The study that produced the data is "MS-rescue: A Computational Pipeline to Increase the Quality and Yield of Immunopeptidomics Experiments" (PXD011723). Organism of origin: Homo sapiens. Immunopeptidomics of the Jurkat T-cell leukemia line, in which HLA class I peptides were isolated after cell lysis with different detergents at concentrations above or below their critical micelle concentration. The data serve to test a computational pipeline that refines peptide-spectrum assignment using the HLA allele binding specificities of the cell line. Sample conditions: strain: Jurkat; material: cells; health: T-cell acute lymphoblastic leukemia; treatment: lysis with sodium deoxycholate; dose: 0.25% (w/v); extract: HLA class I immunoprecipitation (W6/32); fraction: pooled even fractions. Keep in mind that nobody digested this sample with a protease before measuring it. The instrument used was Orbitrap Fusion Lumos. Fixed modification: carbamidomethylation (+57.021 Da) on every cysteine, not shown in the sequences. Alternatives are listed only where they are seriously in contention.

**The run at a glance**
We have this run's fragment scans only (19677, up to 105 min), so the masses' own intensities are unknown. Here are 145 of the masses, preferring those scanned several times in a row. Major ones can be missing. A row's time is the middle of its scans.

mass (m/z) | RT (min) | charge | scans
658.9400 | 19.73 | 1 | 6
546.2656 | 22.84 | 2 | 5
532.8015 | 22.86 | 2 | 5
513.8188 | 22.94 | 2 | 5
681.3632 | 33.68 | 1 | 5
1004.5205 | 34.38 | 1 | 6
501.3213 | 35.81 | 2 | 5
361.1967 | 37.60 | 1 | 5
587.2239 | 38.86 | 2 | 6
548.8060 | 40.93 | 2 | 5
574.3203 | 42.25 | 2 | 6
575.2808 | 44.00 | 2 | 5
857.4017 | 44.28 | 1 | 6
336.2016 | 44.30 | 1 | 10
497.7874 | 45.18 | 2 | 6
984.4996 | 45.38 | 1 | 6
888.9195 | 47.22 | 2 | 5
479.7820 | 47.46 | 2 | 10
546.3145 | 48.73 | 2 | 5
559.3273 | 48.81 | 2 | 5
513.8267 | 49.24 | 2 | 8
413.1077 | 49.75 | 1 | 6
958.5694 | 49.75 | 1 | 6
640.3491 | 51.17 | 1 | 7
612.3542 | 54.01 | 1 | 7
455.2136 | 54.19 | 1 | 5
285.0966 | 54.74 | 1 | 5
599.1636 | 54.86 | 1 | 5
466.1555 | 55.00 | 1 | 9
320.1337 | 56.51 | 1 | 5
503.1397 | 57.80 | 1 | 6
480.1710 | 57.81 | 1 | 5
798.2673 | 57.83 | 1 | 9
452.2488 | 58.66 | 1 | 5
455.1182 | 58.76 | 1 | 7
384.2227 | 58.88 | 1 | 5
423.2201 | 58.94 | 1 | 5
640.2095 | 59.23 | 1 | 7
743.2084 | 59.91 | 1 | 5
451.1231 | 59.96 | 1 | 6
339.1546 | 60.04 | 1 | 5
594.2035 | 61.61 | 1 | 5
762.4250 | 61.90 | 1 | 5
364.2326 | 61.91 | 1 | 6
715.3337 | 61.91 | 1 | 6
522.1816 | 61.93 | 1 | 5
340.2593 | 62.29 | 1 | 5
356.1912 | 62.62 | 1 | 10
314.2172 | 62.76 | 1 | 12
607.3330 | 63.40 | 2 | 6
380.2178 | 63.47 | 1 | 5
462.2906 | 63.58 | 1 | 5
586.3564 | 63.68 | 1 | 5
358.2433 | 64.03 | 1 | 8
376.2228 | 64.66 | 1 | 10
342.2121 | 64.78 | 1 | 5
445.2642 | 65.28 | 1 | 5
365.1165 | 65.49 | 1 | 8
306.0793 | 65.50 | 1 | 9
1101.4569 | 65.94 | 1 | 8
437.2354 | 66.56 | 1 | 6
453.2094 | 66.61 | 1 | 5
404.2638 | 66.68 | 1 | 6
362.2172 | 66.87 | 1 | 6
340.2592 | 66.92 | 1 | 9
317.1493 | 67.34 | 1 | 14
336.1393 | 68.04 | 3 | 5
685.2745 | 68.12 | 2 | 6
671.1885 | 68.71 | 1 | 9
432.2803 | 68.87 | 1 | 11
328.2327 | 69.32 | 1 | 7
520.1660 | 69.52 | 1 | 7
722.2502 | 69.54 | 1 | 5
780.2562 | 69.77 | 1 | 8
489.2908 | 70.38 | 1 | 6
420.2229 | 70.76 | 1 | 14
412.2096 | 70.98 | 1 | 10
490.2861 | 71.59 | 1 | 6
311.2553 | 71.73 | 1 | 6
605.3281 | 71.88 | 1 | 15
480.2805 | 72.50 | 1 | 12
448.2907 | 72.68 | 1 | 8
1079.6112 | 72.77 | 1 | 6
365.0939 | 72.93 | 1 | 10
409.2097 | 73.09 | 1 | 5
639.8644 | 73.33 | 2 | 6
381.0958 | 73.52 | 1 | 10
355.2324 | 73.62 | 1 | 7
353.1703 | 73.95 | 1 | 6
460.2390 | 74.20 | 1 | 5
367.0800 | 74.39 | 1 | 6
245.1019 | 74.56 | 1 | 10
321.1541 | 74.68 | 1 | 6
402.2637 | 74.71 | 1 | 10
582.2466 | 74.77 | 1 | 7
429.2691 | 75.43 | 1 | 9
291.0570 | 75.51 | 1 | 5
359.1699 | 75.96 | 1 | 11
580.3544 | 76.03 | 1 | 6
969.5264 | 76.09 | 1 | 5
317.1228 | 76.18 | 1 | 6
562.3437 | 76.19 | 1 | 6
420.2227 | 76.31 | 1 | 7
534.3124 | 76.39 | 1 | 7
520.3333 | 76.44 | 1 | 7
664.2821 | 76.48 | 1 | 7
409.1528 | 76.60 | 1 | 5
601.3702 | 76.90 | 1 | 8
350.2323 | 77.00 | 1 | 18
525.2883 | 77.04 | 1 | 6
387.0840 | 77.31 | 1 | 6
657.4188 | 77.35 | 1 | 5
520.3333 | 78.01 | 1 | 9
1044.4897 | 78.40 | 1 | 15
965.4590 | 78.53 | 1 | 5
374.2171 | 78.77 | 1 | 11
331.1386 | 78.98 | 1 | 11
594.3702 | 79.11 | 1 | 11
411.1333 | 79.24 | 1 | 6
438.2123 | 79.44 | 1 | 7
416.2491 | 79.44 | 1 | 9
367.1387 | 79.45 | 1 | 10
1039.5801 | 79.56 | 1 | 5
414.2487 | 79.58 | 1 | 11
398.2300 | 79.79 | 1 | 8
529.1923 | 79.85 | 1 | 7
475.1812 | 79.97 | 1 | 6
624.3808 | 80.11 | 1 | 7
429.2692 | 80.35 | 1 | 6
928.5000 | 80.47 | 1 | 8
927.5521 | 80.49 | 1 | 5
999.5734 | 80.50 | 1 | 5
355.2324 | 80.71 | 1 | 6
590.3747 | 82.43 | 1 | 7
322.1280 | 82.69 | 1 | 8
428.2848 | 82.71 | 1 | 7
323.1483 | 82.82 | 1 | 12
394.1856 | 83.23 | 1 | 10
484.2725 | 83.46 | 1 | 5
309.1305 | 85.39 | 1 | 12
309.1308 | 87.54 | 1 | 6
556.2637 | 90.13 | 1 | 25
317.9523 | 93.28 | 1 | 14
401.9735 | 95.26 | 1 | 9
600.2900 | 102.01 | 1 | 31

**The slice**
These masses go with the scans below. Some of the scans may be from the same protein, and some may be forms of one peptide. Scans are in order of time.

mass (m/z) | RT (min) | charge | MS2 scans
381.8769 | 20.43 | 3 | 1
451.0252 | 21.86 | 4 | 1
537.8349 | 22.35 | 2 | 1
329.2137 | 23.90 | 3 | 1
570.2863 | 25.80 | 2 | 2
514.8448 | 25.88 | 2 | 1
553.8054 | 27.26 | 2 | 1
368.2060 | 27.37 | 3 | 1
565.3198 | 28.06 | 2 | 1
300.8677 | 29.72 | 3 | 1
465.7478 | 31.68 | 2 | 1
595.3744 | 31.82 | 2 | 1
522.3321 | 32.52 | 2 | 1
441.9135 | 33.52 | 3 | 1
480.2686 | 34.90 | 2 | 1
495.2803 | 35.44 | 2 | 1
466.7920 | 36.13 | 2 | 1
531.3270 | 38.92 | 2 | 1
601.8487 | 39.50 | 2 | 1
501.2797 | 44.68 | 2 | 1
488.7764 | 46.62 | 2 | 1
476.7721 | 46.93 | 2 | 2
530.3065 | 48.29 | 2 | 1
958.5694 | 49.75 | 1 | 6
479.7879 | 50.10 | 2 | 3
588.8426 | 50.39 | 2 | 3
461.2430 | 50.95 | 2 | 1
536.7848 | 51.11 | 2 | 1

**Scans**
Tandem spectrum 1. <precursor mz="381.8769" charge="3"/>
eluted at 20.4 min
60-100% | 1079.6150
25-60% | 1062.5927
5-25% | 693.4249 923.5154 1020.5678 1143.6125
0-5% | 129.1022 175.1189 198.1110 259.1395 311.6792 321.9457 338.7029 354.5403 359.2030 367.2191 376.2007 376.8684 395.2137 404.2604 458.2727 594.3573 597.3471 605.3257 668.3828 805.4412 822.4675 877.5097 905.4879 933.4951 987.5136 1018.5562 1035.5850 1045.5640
Match: RTHARVM(ox)TR
Estimated confidence: 90%
Peak labels: 175.1189 y1, 198.1110 b3^2, 259.1395 y2-17, 311.6792 b5^2, 359.2030 y3-64, 367.2191 a3, 376.2007 p-17^3, 395.2137 b3, 458.2727 y4-64, 605.3257 b5-17, 822.4675 y7-64, 923.5154 y8-64, 987.5136 y8, 1143.6125 p

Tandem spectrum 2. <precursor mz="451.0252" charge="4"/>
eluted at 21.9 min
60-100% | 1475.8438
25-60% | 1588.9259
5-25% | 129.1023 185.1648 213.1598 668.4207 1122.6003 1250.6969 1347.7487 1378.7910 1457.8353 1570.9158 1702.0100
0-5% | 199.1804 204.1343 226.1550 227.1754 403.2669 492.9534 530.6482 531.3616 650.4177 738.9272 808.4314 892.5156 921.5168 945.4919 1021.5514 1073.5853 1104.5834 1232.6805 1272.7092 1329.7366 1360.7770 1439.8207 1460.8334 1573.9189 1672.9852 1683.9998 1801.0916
Match: VLLPKKTESHHKAKGK
Estimated confidence: 99%
Peak labels: 129.1023 y1-18, 185.1648 a2, 199.1804 int. LL-28, 204.1343 y2, 213.1598 b2, 226.1550 int. PK, 227.1754 int. LL, 403.2669 y4, 531.3616 y5, 668.4207 y6, 892.5156 y8, 1021.5514 y9, 1104.5834 y10-18, 1122.6003 y10, 1232.6805 y11-18, 1250.6969 y11, 1360.7770 y12-18, 1378.7910 y12, 1457.8353 y13-18, 1475.8438 y13, 1570.9158 y14-18, 1588.9259 y14, 1683.9998 y15-18, 1702.0100 y15, 1801.0916 p

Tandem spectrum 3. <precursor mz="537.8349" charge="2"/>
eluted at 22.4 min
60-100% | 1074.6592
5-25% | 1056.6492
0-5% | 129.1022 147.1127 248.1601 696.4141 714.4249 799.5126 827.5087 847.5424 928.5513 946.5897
Match: RTKAVGTITK
Estimated confidence: 90%
Peak labels: 129.1022 y1-18, 147.1127 y1, 248.1601 y2, 696.4141 b7-18, 714.4249 b7, 799.5126 a8, 827.5087 b8, 928.5513 b9, 1074.6592 p

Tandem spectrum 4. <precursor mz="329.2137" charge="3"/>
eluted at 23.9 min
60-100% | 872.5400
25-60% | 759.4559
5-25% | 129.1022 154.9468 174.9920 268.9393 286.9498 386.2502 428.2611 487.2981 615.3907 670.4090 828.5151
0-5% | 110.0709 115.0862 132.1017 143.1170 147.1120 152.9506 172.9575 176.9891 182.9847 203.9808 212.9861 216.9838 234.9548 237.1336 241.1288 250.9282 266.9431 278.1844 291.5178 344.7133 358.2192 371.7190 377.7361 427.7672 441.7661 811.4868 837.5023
Match: LTRKGARAL
Estimated confidence: 99%
Peak labels: 132.1017 y1, 291.5178 y8^3, 377.7361 y7-17^2, 386.2502 y7^2, 427.7672 b8^2, 428.2611 y8-17^2, 487.2981 y5, 615.3907 y6, 837.5023 b8-17, 872.5400 y8

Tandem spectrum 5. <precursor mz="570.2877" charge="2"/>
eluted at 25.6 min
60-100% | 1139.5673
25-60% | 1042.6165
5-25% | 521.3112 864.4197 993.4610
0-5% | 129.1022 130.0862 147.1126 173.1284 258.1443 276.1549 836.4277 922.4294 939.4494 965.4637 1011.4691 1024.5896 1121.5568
Match: SLYRQSEEK
Estimated confidence: 90%
Peak labels: 129.1022 y1-18, 130.0862 y1-17, 147.1126 y1, 173.1284 a2, 258.1443 y2-18, 276.1549 y2, 836.4277 a7, 864.4197 b7, 922.4294 y7-17, 939.4494 y7, 965.4637 a8, 993.4610 b8, 1139.5673 p

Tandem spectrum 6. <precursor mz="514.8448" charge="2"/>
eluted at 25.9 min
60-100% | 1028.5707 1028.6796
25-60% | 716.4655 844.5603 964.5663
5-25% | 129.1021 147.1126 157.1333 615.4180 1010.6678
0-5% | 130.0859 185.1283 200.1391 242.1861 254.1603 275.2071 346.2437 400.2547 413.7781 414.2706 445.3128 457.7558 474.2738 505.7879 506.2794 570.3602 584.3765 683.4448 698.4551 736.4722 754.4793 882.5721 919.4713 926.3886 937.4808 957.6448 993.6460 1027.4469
Match: ALKTGIVAKK
Estimated confidence: 99%
Peak labels: 129.1021 y1-18, 130.0859 y1-17, 147.1126 y1, 157.1333 a2, 185.1283 b2, 275.2071 y2, 346.2437 y3, 400.2547 int. LKTG, 413.7781 y8-18^2, 414.2706 b4, 445.3128 y4, 584.3765 b6, 615.4180 y6, 683.4448 b7, 698.4551 y7-18, 716.4655 y7, 736.4722 b8-18, 754.4793 b8, 844.5603 y8, 882.5721 b9, 957.6448 y9, 1028.6796 p

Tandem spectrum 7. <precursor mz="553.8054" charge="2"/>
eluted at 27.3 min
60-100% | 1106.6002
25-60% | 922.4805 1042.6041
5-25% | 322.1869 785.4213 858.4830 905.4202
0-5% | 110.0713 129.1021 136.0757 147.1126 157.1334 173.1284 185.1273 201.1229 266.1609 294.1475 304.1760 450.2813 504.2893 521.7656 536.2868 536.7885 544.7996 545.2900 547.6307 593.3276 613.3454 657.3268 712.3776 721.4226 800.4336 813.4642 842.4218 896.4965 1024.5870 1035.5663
Match: ALHKYSLM(ox)K
Estimated confidence: 99%
Peak labels: 110.0713 imm H, 129.1021 y1-18, 136.0757 imm Y, 147.1126 y1, 157.1334 a2, 185.1273 b2, 294.1475 y2, 304.1760 b3-18, 322.1869 b3, 450.2813 b4, 544.7996 p-18^2, 545.2900 p-17^2, 593.3276 y5-64, 613.3454 b5, 657.3268 y5, 721.4226 y6-64, 785.4213 y6, 813.4642 b7, 858.4830 y7-64, 896.4965 b8-64, 922.4805 y7, 1035.5663 y8, 1106.6002 p

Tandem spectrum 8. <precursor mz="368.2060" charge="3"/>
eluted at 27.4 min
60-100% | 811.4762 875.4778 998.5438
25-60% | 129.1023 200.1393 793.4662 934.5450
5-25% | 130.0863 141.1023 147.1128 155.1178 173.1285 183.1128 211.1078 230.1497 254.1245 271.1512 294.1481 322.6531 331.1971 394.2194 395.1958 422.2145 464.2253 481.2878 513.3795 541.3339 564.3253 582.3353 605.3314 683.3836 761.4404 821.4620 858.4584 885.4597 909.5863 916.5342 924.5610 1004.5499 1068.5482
Match: NINRPLTM(ox)K
Estimated confidence: 99%
Peak labels: 129.1023 y1-18, 130.0863 y1-17, 147.1128 y1, 200.1393 a2, 211.1078 b2-17, 230.1497 y2-64, 294.1481 y2, 331.1971 y3-64, 395.1958 y3, 481.2878 int. INRP, 541.3339 y5-64, 605.3314 y5, 761.4404 y6, 811.4762 y7-64, 858.4584 y7-17, 875.4778 y7, 924.5610 y8-64

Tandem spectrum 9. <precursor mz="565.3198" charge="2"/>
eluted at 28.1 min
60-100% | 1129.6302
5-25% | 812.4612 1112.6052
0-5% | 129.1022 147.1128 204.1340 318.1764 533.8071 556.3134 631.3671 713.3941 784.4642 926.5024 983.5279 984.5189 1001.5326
Match: AVREGSLVNGK
Estimated confidence: 90%
Peak labels: 129.1022 y1-18, 147.1128 y1, 204.1340 y2, 318.1764 y3, 556.3134 p-18^2, 713.3941 b7, 784.4642 a8, 812.4612 b8, 926.5024 b9, 983.5279 b10, 1129.6302 p

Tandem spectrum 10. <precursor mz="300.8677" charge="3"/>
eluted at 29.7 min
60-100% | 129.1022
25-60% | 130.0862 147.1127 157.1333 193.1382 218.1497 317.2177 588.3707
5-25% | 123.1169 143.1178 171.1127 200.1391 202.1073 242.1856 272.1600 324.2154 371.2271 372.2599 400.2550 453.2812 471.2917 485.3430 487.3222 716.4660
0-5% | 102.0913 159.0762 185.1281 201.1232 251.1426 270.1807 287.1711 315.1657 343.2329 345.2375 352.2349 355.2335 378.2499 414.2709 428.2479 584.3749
Relative to scan 6, the neutral mass is about 128.09 Da lighter. Recurring here: scan 6's b2, b4, b6 and y1. Moved by the same mass: that scan's y3 to 218.1497 (y2 here), y4 to 317.2177 (y3 here), y6 to 487.3222 (y5 here), y7 to 588.3707 (y6 here), y8 to 716.4660 (y7 here).
Match: ALKTGIVAK
Estimated confidence: 99%
Peak labels: 129.1022 y1-18, 130.0862 y1-17, 143.1178 int. GI-28, 147.1127 y1, 157.1333 a2, 159.0762 int. TG, 171.1127 int. GI, 185.1281 b2, 200.1391 y2-18, 201.1232 y2-17, 218.1497 y2, 242.1856 int. LK, 270.1807 int. GIV, 272.1600 int. TGI, 287.1711 int. KTG, 317.2177 y3, 343.2329 int. LKT, 371.2271 int. TGIV, 400.2550 int. LKTG, 414.2709 b4, 453.2812 b5-18, 471.2917 b5, 487.3222 y5, 584.3749 b6, 588.3707 y6, 716.4660 y7

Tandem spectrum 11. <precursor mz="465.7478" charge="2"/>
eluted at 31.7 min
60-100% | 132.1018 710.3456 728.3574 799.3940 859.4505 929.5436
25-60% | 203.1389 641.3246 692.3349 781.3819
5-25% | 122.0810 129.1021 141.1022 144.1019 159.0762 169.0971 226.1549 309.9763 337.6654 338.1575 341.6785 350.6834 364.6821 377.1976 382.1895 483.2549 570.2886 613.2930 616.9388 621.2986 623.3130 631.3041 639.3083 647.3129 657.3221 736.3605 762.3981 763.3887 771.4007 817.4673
Match: no peptide assigned

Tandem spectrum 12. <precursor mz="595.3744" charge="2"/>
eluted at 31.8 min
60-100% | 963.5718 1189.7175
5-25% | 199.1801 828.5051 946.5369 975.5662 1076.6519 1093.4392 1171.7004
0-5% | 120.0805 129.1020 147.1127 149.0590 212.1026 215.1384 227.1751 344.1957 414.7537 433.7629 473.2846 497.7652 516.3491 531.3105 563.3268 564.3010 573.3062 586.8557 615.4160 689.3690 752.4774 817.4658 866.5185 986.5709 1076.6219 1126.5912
Match: LLPNHVLQKK
Estimated confidence: 99%
Peak labels: 129.1020 y1-18, 147.1127 y1, 199.1801 a2, 212.1026 int. PN, 227.1751 b2, 433.7629 y7^2, 516.3491 y4, 586.8557 p-17^2, 615.4160 y5, 689.3690 int. PNHVLQ, 752.4774 y6, 866.5185 y7, 946.5369 y8-17, 963.5718 y8, 1076.6519 y9

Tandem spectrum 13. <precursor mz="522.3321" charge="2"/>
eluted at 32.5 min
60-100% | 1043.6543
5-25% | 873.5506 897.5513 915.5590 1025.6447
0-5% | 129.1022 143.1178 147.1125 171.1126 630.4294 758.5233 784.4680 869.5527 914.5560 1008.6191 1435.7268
Match: GLDKTRLLK
Estimated confidence: 99%
Peak labels: 129.1022 y1-18, 143.1178 a2, 147.1125 y1, 171.1126 b2, 630.4294 y5, 758.5233 y6, 784.4680 b7, 869.5527 a8, 873.5506 y7, 897.5513 b8, 1043.6543 p

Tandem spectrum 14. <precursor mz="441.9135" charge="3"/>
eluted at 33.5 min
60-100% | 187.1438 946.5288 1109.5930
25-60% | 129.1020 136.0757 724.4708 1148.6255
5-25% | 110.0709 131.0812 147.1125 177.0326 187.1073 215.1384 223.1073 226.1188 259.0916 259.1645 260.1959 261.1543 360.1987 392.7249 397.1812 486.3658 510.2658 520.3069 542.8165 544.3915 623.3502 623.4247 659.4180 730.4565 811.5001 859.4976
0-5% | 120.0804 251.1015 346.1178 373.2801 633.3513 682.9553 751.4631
Match: TIYSEADLRKK
Estimated confidence: 99%
Peak labels: 129.1020 y1-18, 136.0757 imm Y, 147.1125 y1, 187.1438 a2, 215.1384 b2, 223.1073 int. YS-28, 251.1015 int. YS, 544.3915 y4, 659.4180 y5, 730.4565 y6, 859.4976 y7, 946.5288 y8, 1109.5930 y9

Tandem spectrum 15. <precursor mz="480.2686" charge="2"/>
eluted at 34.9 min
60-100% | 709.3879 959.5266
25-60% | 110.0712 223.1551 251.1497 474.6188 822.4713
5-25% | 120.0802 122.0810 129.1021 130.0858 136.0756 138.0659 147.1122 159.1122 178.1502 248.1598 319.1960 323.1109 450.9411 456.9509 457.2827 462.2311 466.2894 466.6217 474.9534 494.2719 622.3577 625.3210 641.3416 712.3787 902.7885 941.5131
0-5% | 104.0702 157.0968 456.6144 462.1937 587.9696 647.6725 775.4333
Match: HISGVFATK
Estimated confidence: 99%
Peak labels: 110.0712 imm H, 120.0802 imm F, 129.1021 y1-18, 130.0858 y1-17, 147.1122 y1, 157.0968 int. GV, 223.1551 a2, 248.1598 y2, 251.1497 b2, 319.1960 y3, 494.2719 b5, 622.3577 y6, 641.3416 b6, 709.3879 y7, 712.3787 b7, 822.4713 y8, 959.5266 p

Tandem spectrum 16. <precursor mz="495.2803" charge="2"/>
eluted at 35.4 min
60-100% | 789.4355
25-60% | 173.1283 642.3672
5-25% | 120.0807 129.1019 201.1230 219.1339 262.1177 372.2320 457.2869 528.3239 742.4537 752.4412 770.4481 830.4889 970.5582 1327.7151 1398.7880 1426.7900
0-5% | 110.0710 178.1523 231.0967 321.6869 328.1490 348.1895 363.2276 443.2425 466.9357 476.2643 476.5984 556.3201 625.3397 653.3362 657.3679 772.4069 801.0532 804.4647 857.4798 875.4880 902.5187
Match: SLFNAPRGK
Estimated confidence: 99%
Peak labels: 120.0807 imm F, 129.1019 y1-18, 173.1283 a2, 201.1230 b2, 262.1177 int. FN, 321.6869 y6^2, 348.1895 b3, 457.2869 y4, 528.3239 y5, 625.3397 y6-17, 642.3672 y6, 772.4069 y7-17, 789.4355 y7, 902.5187 y8

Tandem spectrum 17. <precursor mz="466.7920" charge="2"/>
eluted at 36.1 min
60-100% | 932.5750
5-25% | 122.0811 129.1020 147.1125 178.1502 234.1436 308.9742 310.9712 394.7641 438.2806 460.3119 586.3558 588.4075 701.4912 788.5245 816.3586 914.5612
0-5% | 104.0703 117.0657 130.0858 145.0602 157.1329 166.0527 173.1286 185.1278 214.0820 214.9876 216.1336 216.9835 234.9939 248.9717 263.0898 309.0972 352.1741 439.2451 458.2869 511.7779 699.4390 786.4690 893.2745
Match: GSSLKILSK
Estimated confidence: 99%
Peak labels: 117.0657 a2, 129.1020 y1-18, 130.0858 y1-17, 145.0602 b2, 147.1125 y1, 214.0820 b3-18, 216.1336 y2-18, 234.1436 y2, 394.7641 y7^2, 438.2806 y8^2, 460.3119 y4, 586.3558 b6, 588.4075 y5, 699.4390 b7, 701.4912 y6, 786.4690 b8, 788.5245 y7, 932.5750 p

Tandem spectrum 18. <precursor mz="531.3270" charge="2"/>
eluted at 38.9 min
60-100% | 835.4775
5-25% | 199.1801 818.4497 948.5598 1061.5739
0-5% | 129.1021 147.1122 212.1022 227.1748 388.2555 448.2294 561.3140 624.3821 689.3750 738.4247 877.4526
Relative to scan 12, the neutral mass is about 128.09 Da lighter. Recurring here: that scan's b2 and y1. Shifted by that mass: that scan's y4 to 388.2555 (y3 here), y6 to 624.3821 (y5 here), y7 to 738.4247 (y6 here), y8 to 835.4775 (y7 here), y9 to 948.5598 (y8 here).
Match: LLPNHVLQK
Estimated confidence: 99%
Peak labels: 129.1021 y1-18, 147.1122 y1, 199.1801 a2, 212.1022 int. PN, 227.1748 b2, 388.2555 y3, 448.2294 int. PNHV, 561.3140 int. PNHVL, 624.3821 y5, 689.3750 int. PNHVLQ, 738.4247 y6, 818.4497 y7-17, 835.4775 y7, 948.5598 y8

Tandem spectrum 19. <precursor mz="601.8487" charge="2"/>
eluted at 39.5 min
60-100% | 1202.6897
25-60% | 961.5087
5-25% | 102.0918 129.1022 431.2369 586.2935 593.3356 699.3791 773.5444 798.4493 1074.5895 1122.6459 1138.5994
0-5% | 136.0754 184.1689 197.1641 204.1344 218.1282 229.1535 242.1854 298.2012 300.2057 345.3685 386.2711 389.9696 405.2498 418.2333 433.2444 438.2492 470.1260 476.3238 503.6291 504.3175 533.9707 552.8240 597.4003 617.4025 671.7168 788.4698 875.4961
Match: KLYVIGGGPNGK
Estimated confidence: 99%
Peak labels: 129.1022 y1-18, 136.0754 imm Y, 204.1344 y2, 242.1854 b2, 405.2498 b3, 433.2444 int. YVIG, 476.3238 a4, 504.3175 b4, 586.2935 y7, 593.3356 p-17^2, 617.4025 b5, 699.3791 y8, 788.4698 b8, 798.4493 y9, 961.5087 y10, 1074.5895 y11, 1202.6897 p

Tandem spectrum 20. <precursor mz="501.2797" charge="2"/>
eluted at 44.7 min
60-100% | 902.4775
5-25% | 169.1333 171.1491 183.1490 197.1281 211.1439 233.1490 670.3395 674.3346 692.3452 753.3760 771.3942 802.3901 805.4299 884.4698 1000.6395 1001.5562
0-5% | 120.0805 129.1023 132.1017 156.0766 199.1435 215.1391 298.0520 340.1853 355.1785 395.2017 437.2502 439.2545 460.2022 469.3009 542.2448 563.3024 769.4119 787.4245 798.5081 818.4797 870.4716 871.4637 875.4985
Match: VPIESDKTL
Estimated confidence: 99%
Peak labels: 132.1017 y1, 169.1333 a2, 183.1490 int. PI-28, 197.1281 b2, 211.1439 int. PI, 215.1391 y2-18, 233.1490 y2, 340.1853 int. PIE, 439.2545 b4, 460.2022 int. ESDK, 542.2448 int. PIESD, 563.3024 y5, 670.3395 int. PIESDK, 674.3346 y6-18, 692.3452 y6, 769.4119 b7, 787.4245 y7-18, 805.4299 y7, 884.4698 y8-18, 902.4775 y8, 1001.5562 p

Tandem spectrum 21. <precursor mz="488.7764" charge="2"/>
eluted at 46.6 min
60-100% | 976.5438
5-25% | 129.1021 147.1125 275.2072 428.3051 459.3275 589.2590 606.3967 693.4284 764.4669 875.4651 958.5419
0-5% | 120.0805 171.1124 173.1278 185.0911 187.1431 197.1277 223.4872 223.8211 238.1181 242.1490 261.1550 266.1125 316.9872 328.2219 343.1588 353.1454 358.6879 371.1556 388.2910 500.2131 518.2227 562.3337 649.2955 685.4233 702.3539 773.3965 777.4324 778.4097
Match: (pyro)-QTASFALKK
Estimated confidence: 99%
Peak labels: 120.0805 imm F, 129.1021 y1-18, 147.1125 y1, 185.0911 a2, 266.1125 b3-18, 275.2072 y2, 343.1588 a4, 353.1454 b4-18, 371.1556 b4, 388.2910 y3, 459.3275 y4, 500.2131 b5-18, 518.2227 b5, 589.2590 b6, 606.3967 y5, 693.4284 y6, 764.4669 y7, 976.5438 p

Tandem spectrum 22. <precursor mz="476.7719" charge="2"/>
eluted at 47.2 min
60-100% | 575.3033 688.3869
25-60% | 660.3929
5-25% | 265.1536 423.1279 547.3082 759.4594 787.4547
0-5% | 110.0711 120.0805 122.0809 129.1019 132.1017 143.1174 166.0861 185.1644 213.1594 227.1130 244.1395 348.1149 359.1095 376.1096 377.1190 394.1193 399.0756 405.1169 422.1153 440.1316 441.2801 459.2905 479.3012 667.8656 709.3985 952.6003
Match: SRPPHLVF
Estimated confidence: 95%
Peak labels: 110.0711 imm H, 120.0805 imm F, 166.0861 y1, 185.1644 int. LV-28, 213.1594 int. LV, 227.1130 b2-17, 244.1395 b2, 265.1536 y2, 547.3082 a5, 575.3033 b5, 660.3929 a6, 688.3869 b6, 709.3985 y6, 759.4594 a7, 787.4547 b7

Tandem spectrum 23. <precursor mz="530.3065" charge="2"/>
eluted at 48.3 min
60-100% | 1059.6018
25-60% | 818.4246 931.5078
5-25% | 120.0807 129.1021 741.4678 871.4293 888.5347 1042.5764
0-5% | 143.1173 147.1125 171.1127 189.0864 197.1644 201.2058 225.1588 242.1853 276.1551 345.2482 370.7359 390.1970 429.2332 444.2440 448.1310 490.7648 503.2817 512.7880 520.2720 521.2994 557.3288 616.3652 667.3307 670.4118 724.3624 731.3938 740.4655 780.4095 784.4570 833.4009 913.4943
Match: KLSDILNEK
Estimated confidence: 99%
Peak labels: 129.1021 y1-18, 147.1125 y1, 225.1588 b2-17, 242.1853 b2, 276.1551 y2, 390.1970 y3, 429.2332 int. LSDI, 444.2440 b4, 503.2817 y4, 521.2994 p-18^2, 557.3288 b5, 616.3652 y5, 670.4118 b6, 731.3938 y6, 784.4570 b7, 818.4246 y7, 913.4943 b8, 931.5078 y8, 1059.6018 p

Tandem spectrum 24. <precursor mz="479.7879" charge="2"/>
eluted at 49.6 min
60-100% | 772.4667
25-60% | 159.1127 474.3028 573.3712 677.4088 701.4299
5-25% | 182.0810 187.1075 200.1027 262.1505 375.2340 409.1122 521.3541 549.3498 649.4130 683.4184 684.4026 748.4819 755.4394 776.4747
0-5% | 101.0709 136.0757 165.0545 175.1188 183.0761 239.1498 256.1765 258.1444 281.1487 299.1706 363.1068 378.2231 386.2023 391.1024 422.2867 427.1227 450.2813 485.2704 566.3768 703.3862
Match: SVAQVVLSR
Estimated confidence: 99%
Peak labels: 101.0709 imm Q, 159.1127 a2, 175.1188 y1, 187.1075 b2, 200.1027 int. AQ, 258.1444 b3, 262.1505 y2, 299.1706 int. VAQ, 375.2340 y3, 378.2231 y7-17^2, 386.2023 b4, 474.3028 y4, 485.2704 b5, 573.3712 y5, 683.4184 y6-18, 684.4026 y6-17, 701.4299 y6, 755.4394 y7-17, 772.4667 y7

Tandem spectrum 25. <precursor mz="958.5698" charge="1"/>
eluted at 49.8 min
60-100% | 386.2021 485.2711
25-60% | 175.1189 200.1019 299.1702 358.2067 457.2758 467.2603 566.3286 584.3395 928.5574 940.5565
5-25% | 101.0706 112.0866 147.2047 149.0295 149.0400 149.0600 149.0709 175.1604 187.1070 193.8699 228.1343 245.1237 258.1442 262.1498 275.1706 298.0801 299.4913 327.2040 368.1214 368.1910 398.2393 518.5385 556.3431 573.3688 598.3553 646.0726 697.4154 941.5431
The same neutral mass as scan 24, at another charge and at about the same time. Shared peaks include scan 24's b2, b3, b4, b5, y1, y2 and y5.
Match: SVAQVVLSR
Estimated confidence: 99%
Peak labels: 101.0706 imm Q, 112.0866 imm R-17, 175.1189 y1, 187.1070 b2, 200.1019 int. AQ, 228.1343 int. QV, 258.1442 b3, 262.1498 y2, 299.1702 int. VAQ, 327.2040 int. QVV, 358.2067 a4, 368.1910 b4-18, 386.2021 b4, 398.2393 int. VAQV, 457.2758 y4-17, 467.2603 b5-18, 485.2711 b5, 556.3431 y5-17, 566.3286 b6-18, 573.3688 y5, 584.3395 b6, 697.4154 b7, 940.5565 p-18, 941.5431 p-17

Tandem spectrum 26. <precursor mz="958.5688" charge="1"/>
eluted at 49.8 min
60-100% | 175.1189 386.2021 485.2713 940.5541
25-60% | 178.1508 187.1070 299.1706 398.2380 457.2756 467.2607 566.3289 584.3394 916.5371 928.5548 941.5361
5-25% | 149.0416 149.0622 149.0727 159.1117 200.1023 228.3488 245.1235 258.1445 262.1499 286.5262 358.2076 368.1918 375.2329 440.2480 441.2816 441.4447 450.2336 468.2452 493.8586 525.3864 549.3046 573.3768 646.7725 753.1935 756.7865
Same neutral mass as scan 24, in a different charge state and at about the same time. Recurring here: scan 24's b2, b3, b4, b5, y1, y2, y3 and y5.
Match: SVAQVVLSR
Estimated confidence: 99%
Peak labels: 159.1117 a2, 175.1189 y1, 187.1070 b2, 200.1023 int. AQ, 258.1445 b3, 262.1499 y2, 299.1706 int. VAQ, 358.2076 a4, 368.1918 b4-18, 375.2329 y3, 386.2021 b4, 398.2380 int. VAQV, 457.2756 y4-17, 467.2607 b5-18, 468.2452 b5-17, 485.2713 b5, 566.3289 b6-18, 573.3768 y5, 584.3394 b6, 940.5541 p-18, 941.5361 p-17

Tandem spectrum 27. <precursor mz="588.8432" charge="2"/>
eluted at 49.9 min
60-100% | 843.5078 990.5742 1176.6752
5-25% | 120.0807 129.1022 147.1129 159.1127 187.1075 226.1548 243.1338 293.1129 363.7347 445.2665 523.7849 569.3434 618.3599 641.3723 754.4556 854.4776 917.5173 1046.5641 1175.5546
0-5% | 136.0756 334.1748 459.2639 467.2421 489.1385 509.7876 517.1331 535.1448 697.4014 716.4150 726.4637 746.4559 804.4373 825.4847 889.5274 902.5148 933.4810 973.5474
Match: SVFPKPFVQK
Estimated confidence: 99%
Peak labels: 120.0807 imm F, 129.1022 y1-18, 147.1129 y1, 159.1127 a2, 187.1075 b2, 226.1548 int. PK, 334.1748 b3, 569.3434 int. PKPFV, 618.3599 y5, 697.4014 int. PKPFVQ, 746.4559 y6, 843.5078 y7, 902.5148 b8, 973.5474 y8-17, 990.5742 y8, 1176.6752 p

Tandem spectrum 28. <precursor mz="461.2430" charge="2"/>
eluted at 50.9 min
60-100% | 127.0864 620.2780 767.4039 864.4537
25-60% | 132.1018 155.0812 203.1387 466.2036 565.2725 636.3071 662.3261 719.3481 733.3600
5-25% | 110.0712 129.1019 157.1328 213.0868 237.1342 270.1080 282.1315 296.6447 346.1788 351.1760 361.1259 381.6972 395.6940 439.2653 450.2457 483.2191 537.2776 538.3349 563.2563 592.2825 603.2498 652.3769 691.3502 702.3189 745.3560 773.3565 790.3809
Match: GPDNVHVAL
Estimated confidence: 99%
Peak labels: 110.0712 imm H, 127.0864 a2, 132.1018 y1, 155.0812 b2, 203.1387 y2, 213.0868 int. PD, 237.1342 int. VH, 270.1080 b3, 351.1760 int. NVH, 395.6940 b8^2, 439.2653 y4, 450.2457 int. NVHV, 466.2036 int. DNVH, 483.2191 b5, 538.3349 y5, 563.2563 int. PDNVH, 592.2825 a6, 603.2498 b6-17, 620.2780 b6, 652.3769 y6, 662.3261 int. PDNVHV, 691.3502 a7, 702.3189 b7-17, 719.3481 b7, 767.4039 y7, 773.3565 b8-17, 790.3809 b8, 864.4537 y8

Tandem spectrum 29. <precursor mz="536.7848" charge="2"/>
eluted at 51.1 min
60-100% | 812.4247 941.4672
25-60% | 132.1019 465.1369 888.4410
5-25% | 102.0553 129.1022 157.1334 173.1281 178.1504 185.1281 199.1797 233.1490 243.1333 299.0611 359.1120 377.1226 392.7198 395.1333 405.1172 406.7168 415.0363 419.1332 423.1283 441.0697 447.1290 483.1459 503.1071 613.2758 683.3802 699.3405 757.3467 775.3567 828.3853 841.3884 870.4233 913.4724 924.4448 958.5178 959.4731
Match: LAIRNDEEL
Estimated confidence: 99%
Peak labels: 102.0553 imm E, 132.1019 y1, 157.1334 a2, 185.1281 b2, 243.1333 y2-18, 406.7168 b7^2, 683.3802 b6, 757.3467 y6-18, 775.3567 y6, 812.4247 b7, 870.4233 y7-18, 888.4410 y7, 913.4724 a8, 924.4448 b8-17, 941.4672 b8, 959.4731 y8

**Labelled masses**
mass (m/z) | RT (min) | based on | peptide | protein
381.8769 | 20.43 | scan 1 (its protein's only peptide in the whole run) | RTHARVM(ox)TR | SEC16A (rests on one peptide)
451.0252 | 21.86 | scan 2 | VLLPKKTESHHKAKGK | H2AC18 (or a close relative)
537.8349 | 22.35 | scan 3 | RTKAVGTITK | GTPBP1
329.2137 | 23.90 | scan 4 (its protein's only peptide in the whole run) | LTRKGARAL | MAGEF1 (rests on one peptide)
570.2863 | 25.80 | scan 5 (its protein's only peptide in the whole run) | SLYRQSEEK | PPFIA3 (rests on one peptide)
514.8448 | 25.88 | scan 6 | ALKTGIVAKK | TRIR
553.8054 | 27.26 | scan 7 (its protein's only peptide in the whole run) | ALHKYSLM(ox)K | SNX8 (rests on one peptide)
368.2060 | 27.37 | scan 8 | NINRPLTM(ox)K | GATA3
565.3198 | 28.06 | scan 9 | AVREGSLVNGK | FANCI
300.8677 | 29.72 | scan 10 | ALKTGIVAK | TRIR
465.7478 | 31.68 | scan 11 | no label | -
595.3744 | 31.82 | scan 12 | LLPNHVLQKK | PAPOLA
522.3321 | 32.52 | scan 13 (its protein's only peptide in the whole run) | GLDKTRLLK | TLE4 (rests on one peptide)
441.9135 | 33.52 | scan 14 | TIYSEADLRKK | PCM1
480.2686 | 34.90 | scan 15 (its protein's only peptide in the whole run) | HISGVFATK | IFT140 (rests on one peptide)
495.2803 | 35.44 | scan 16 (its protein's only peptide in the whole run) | SLFNAPRGK | NOP2 (rests on one peptide)
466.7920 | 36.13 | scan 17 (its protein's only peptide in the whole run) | GSSLKILSK | CXCR4 (rests on one peptide)
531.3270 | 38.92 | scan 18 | LLPNHVLQK | PAPOLA
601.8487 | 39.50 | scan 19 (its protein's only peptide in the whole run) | KLYVIGGGPNGK | KLHL6 (rests on one peptide)
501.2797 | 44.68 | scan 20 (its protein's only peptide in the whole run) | VPIESDKTL | RDM1 (rests on one peptide)
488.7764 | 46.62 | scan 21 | (pyro)-QTASFALKK | GTPBP1
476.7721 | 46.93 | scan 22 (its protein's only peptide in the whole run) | SRPPHLVF | ARSB (rests on one peptide)
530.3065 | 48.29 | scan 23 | KLSDILNEK | FANCI
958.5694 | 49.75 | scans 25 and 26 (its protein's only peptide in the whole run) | SVAQVVLSR | AQP3 (rests on one peptide)
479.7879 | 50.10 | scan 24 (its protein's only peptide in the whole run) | SVAQVVLSR | AQP3 (rests on one peptide)
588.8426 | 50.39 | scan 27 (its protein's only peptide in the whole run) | SVFPKPFVQK | KDM7A (rests on one peptide)
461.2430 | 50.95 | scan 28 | GPDNVHVAL | SMC2
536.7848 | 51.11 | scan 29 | LAIRNDEEL | H2AC18 (or a close relative)

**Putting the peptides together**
- Scans 2 and 29: 2 peptides of Histone H2A type 2-A (H2AC18, Q6FI13). These scans cover residues 86-94 and 115-130 of its 130 residues. Each could also come from a close relative.
- Scans 3 and 21: 2 peptides of GTP-binding protein 1 (GTPBP1, O00178). These scans cover residues 459-467 and 563-572 of its 669 residues.
- Scans 6 and 10: 2 peptides of Telomerase RNA component interacting RNase (TRIR, Q9BQ61). These scans cover residues 126-135 of its 176 residues.
- Scans 9 and 23: 2 peptides of Fanconi anemia group I protein (FANCI, Q9NVI1). These scans cover residues 115-125 and 780-788 of its 1328 residues.
- Scans 12 and 18: 2 peptides of Poly(A) polymerase alpha (PAPOLA, P51003). These scans cover residues 496-505 of its 745 residues.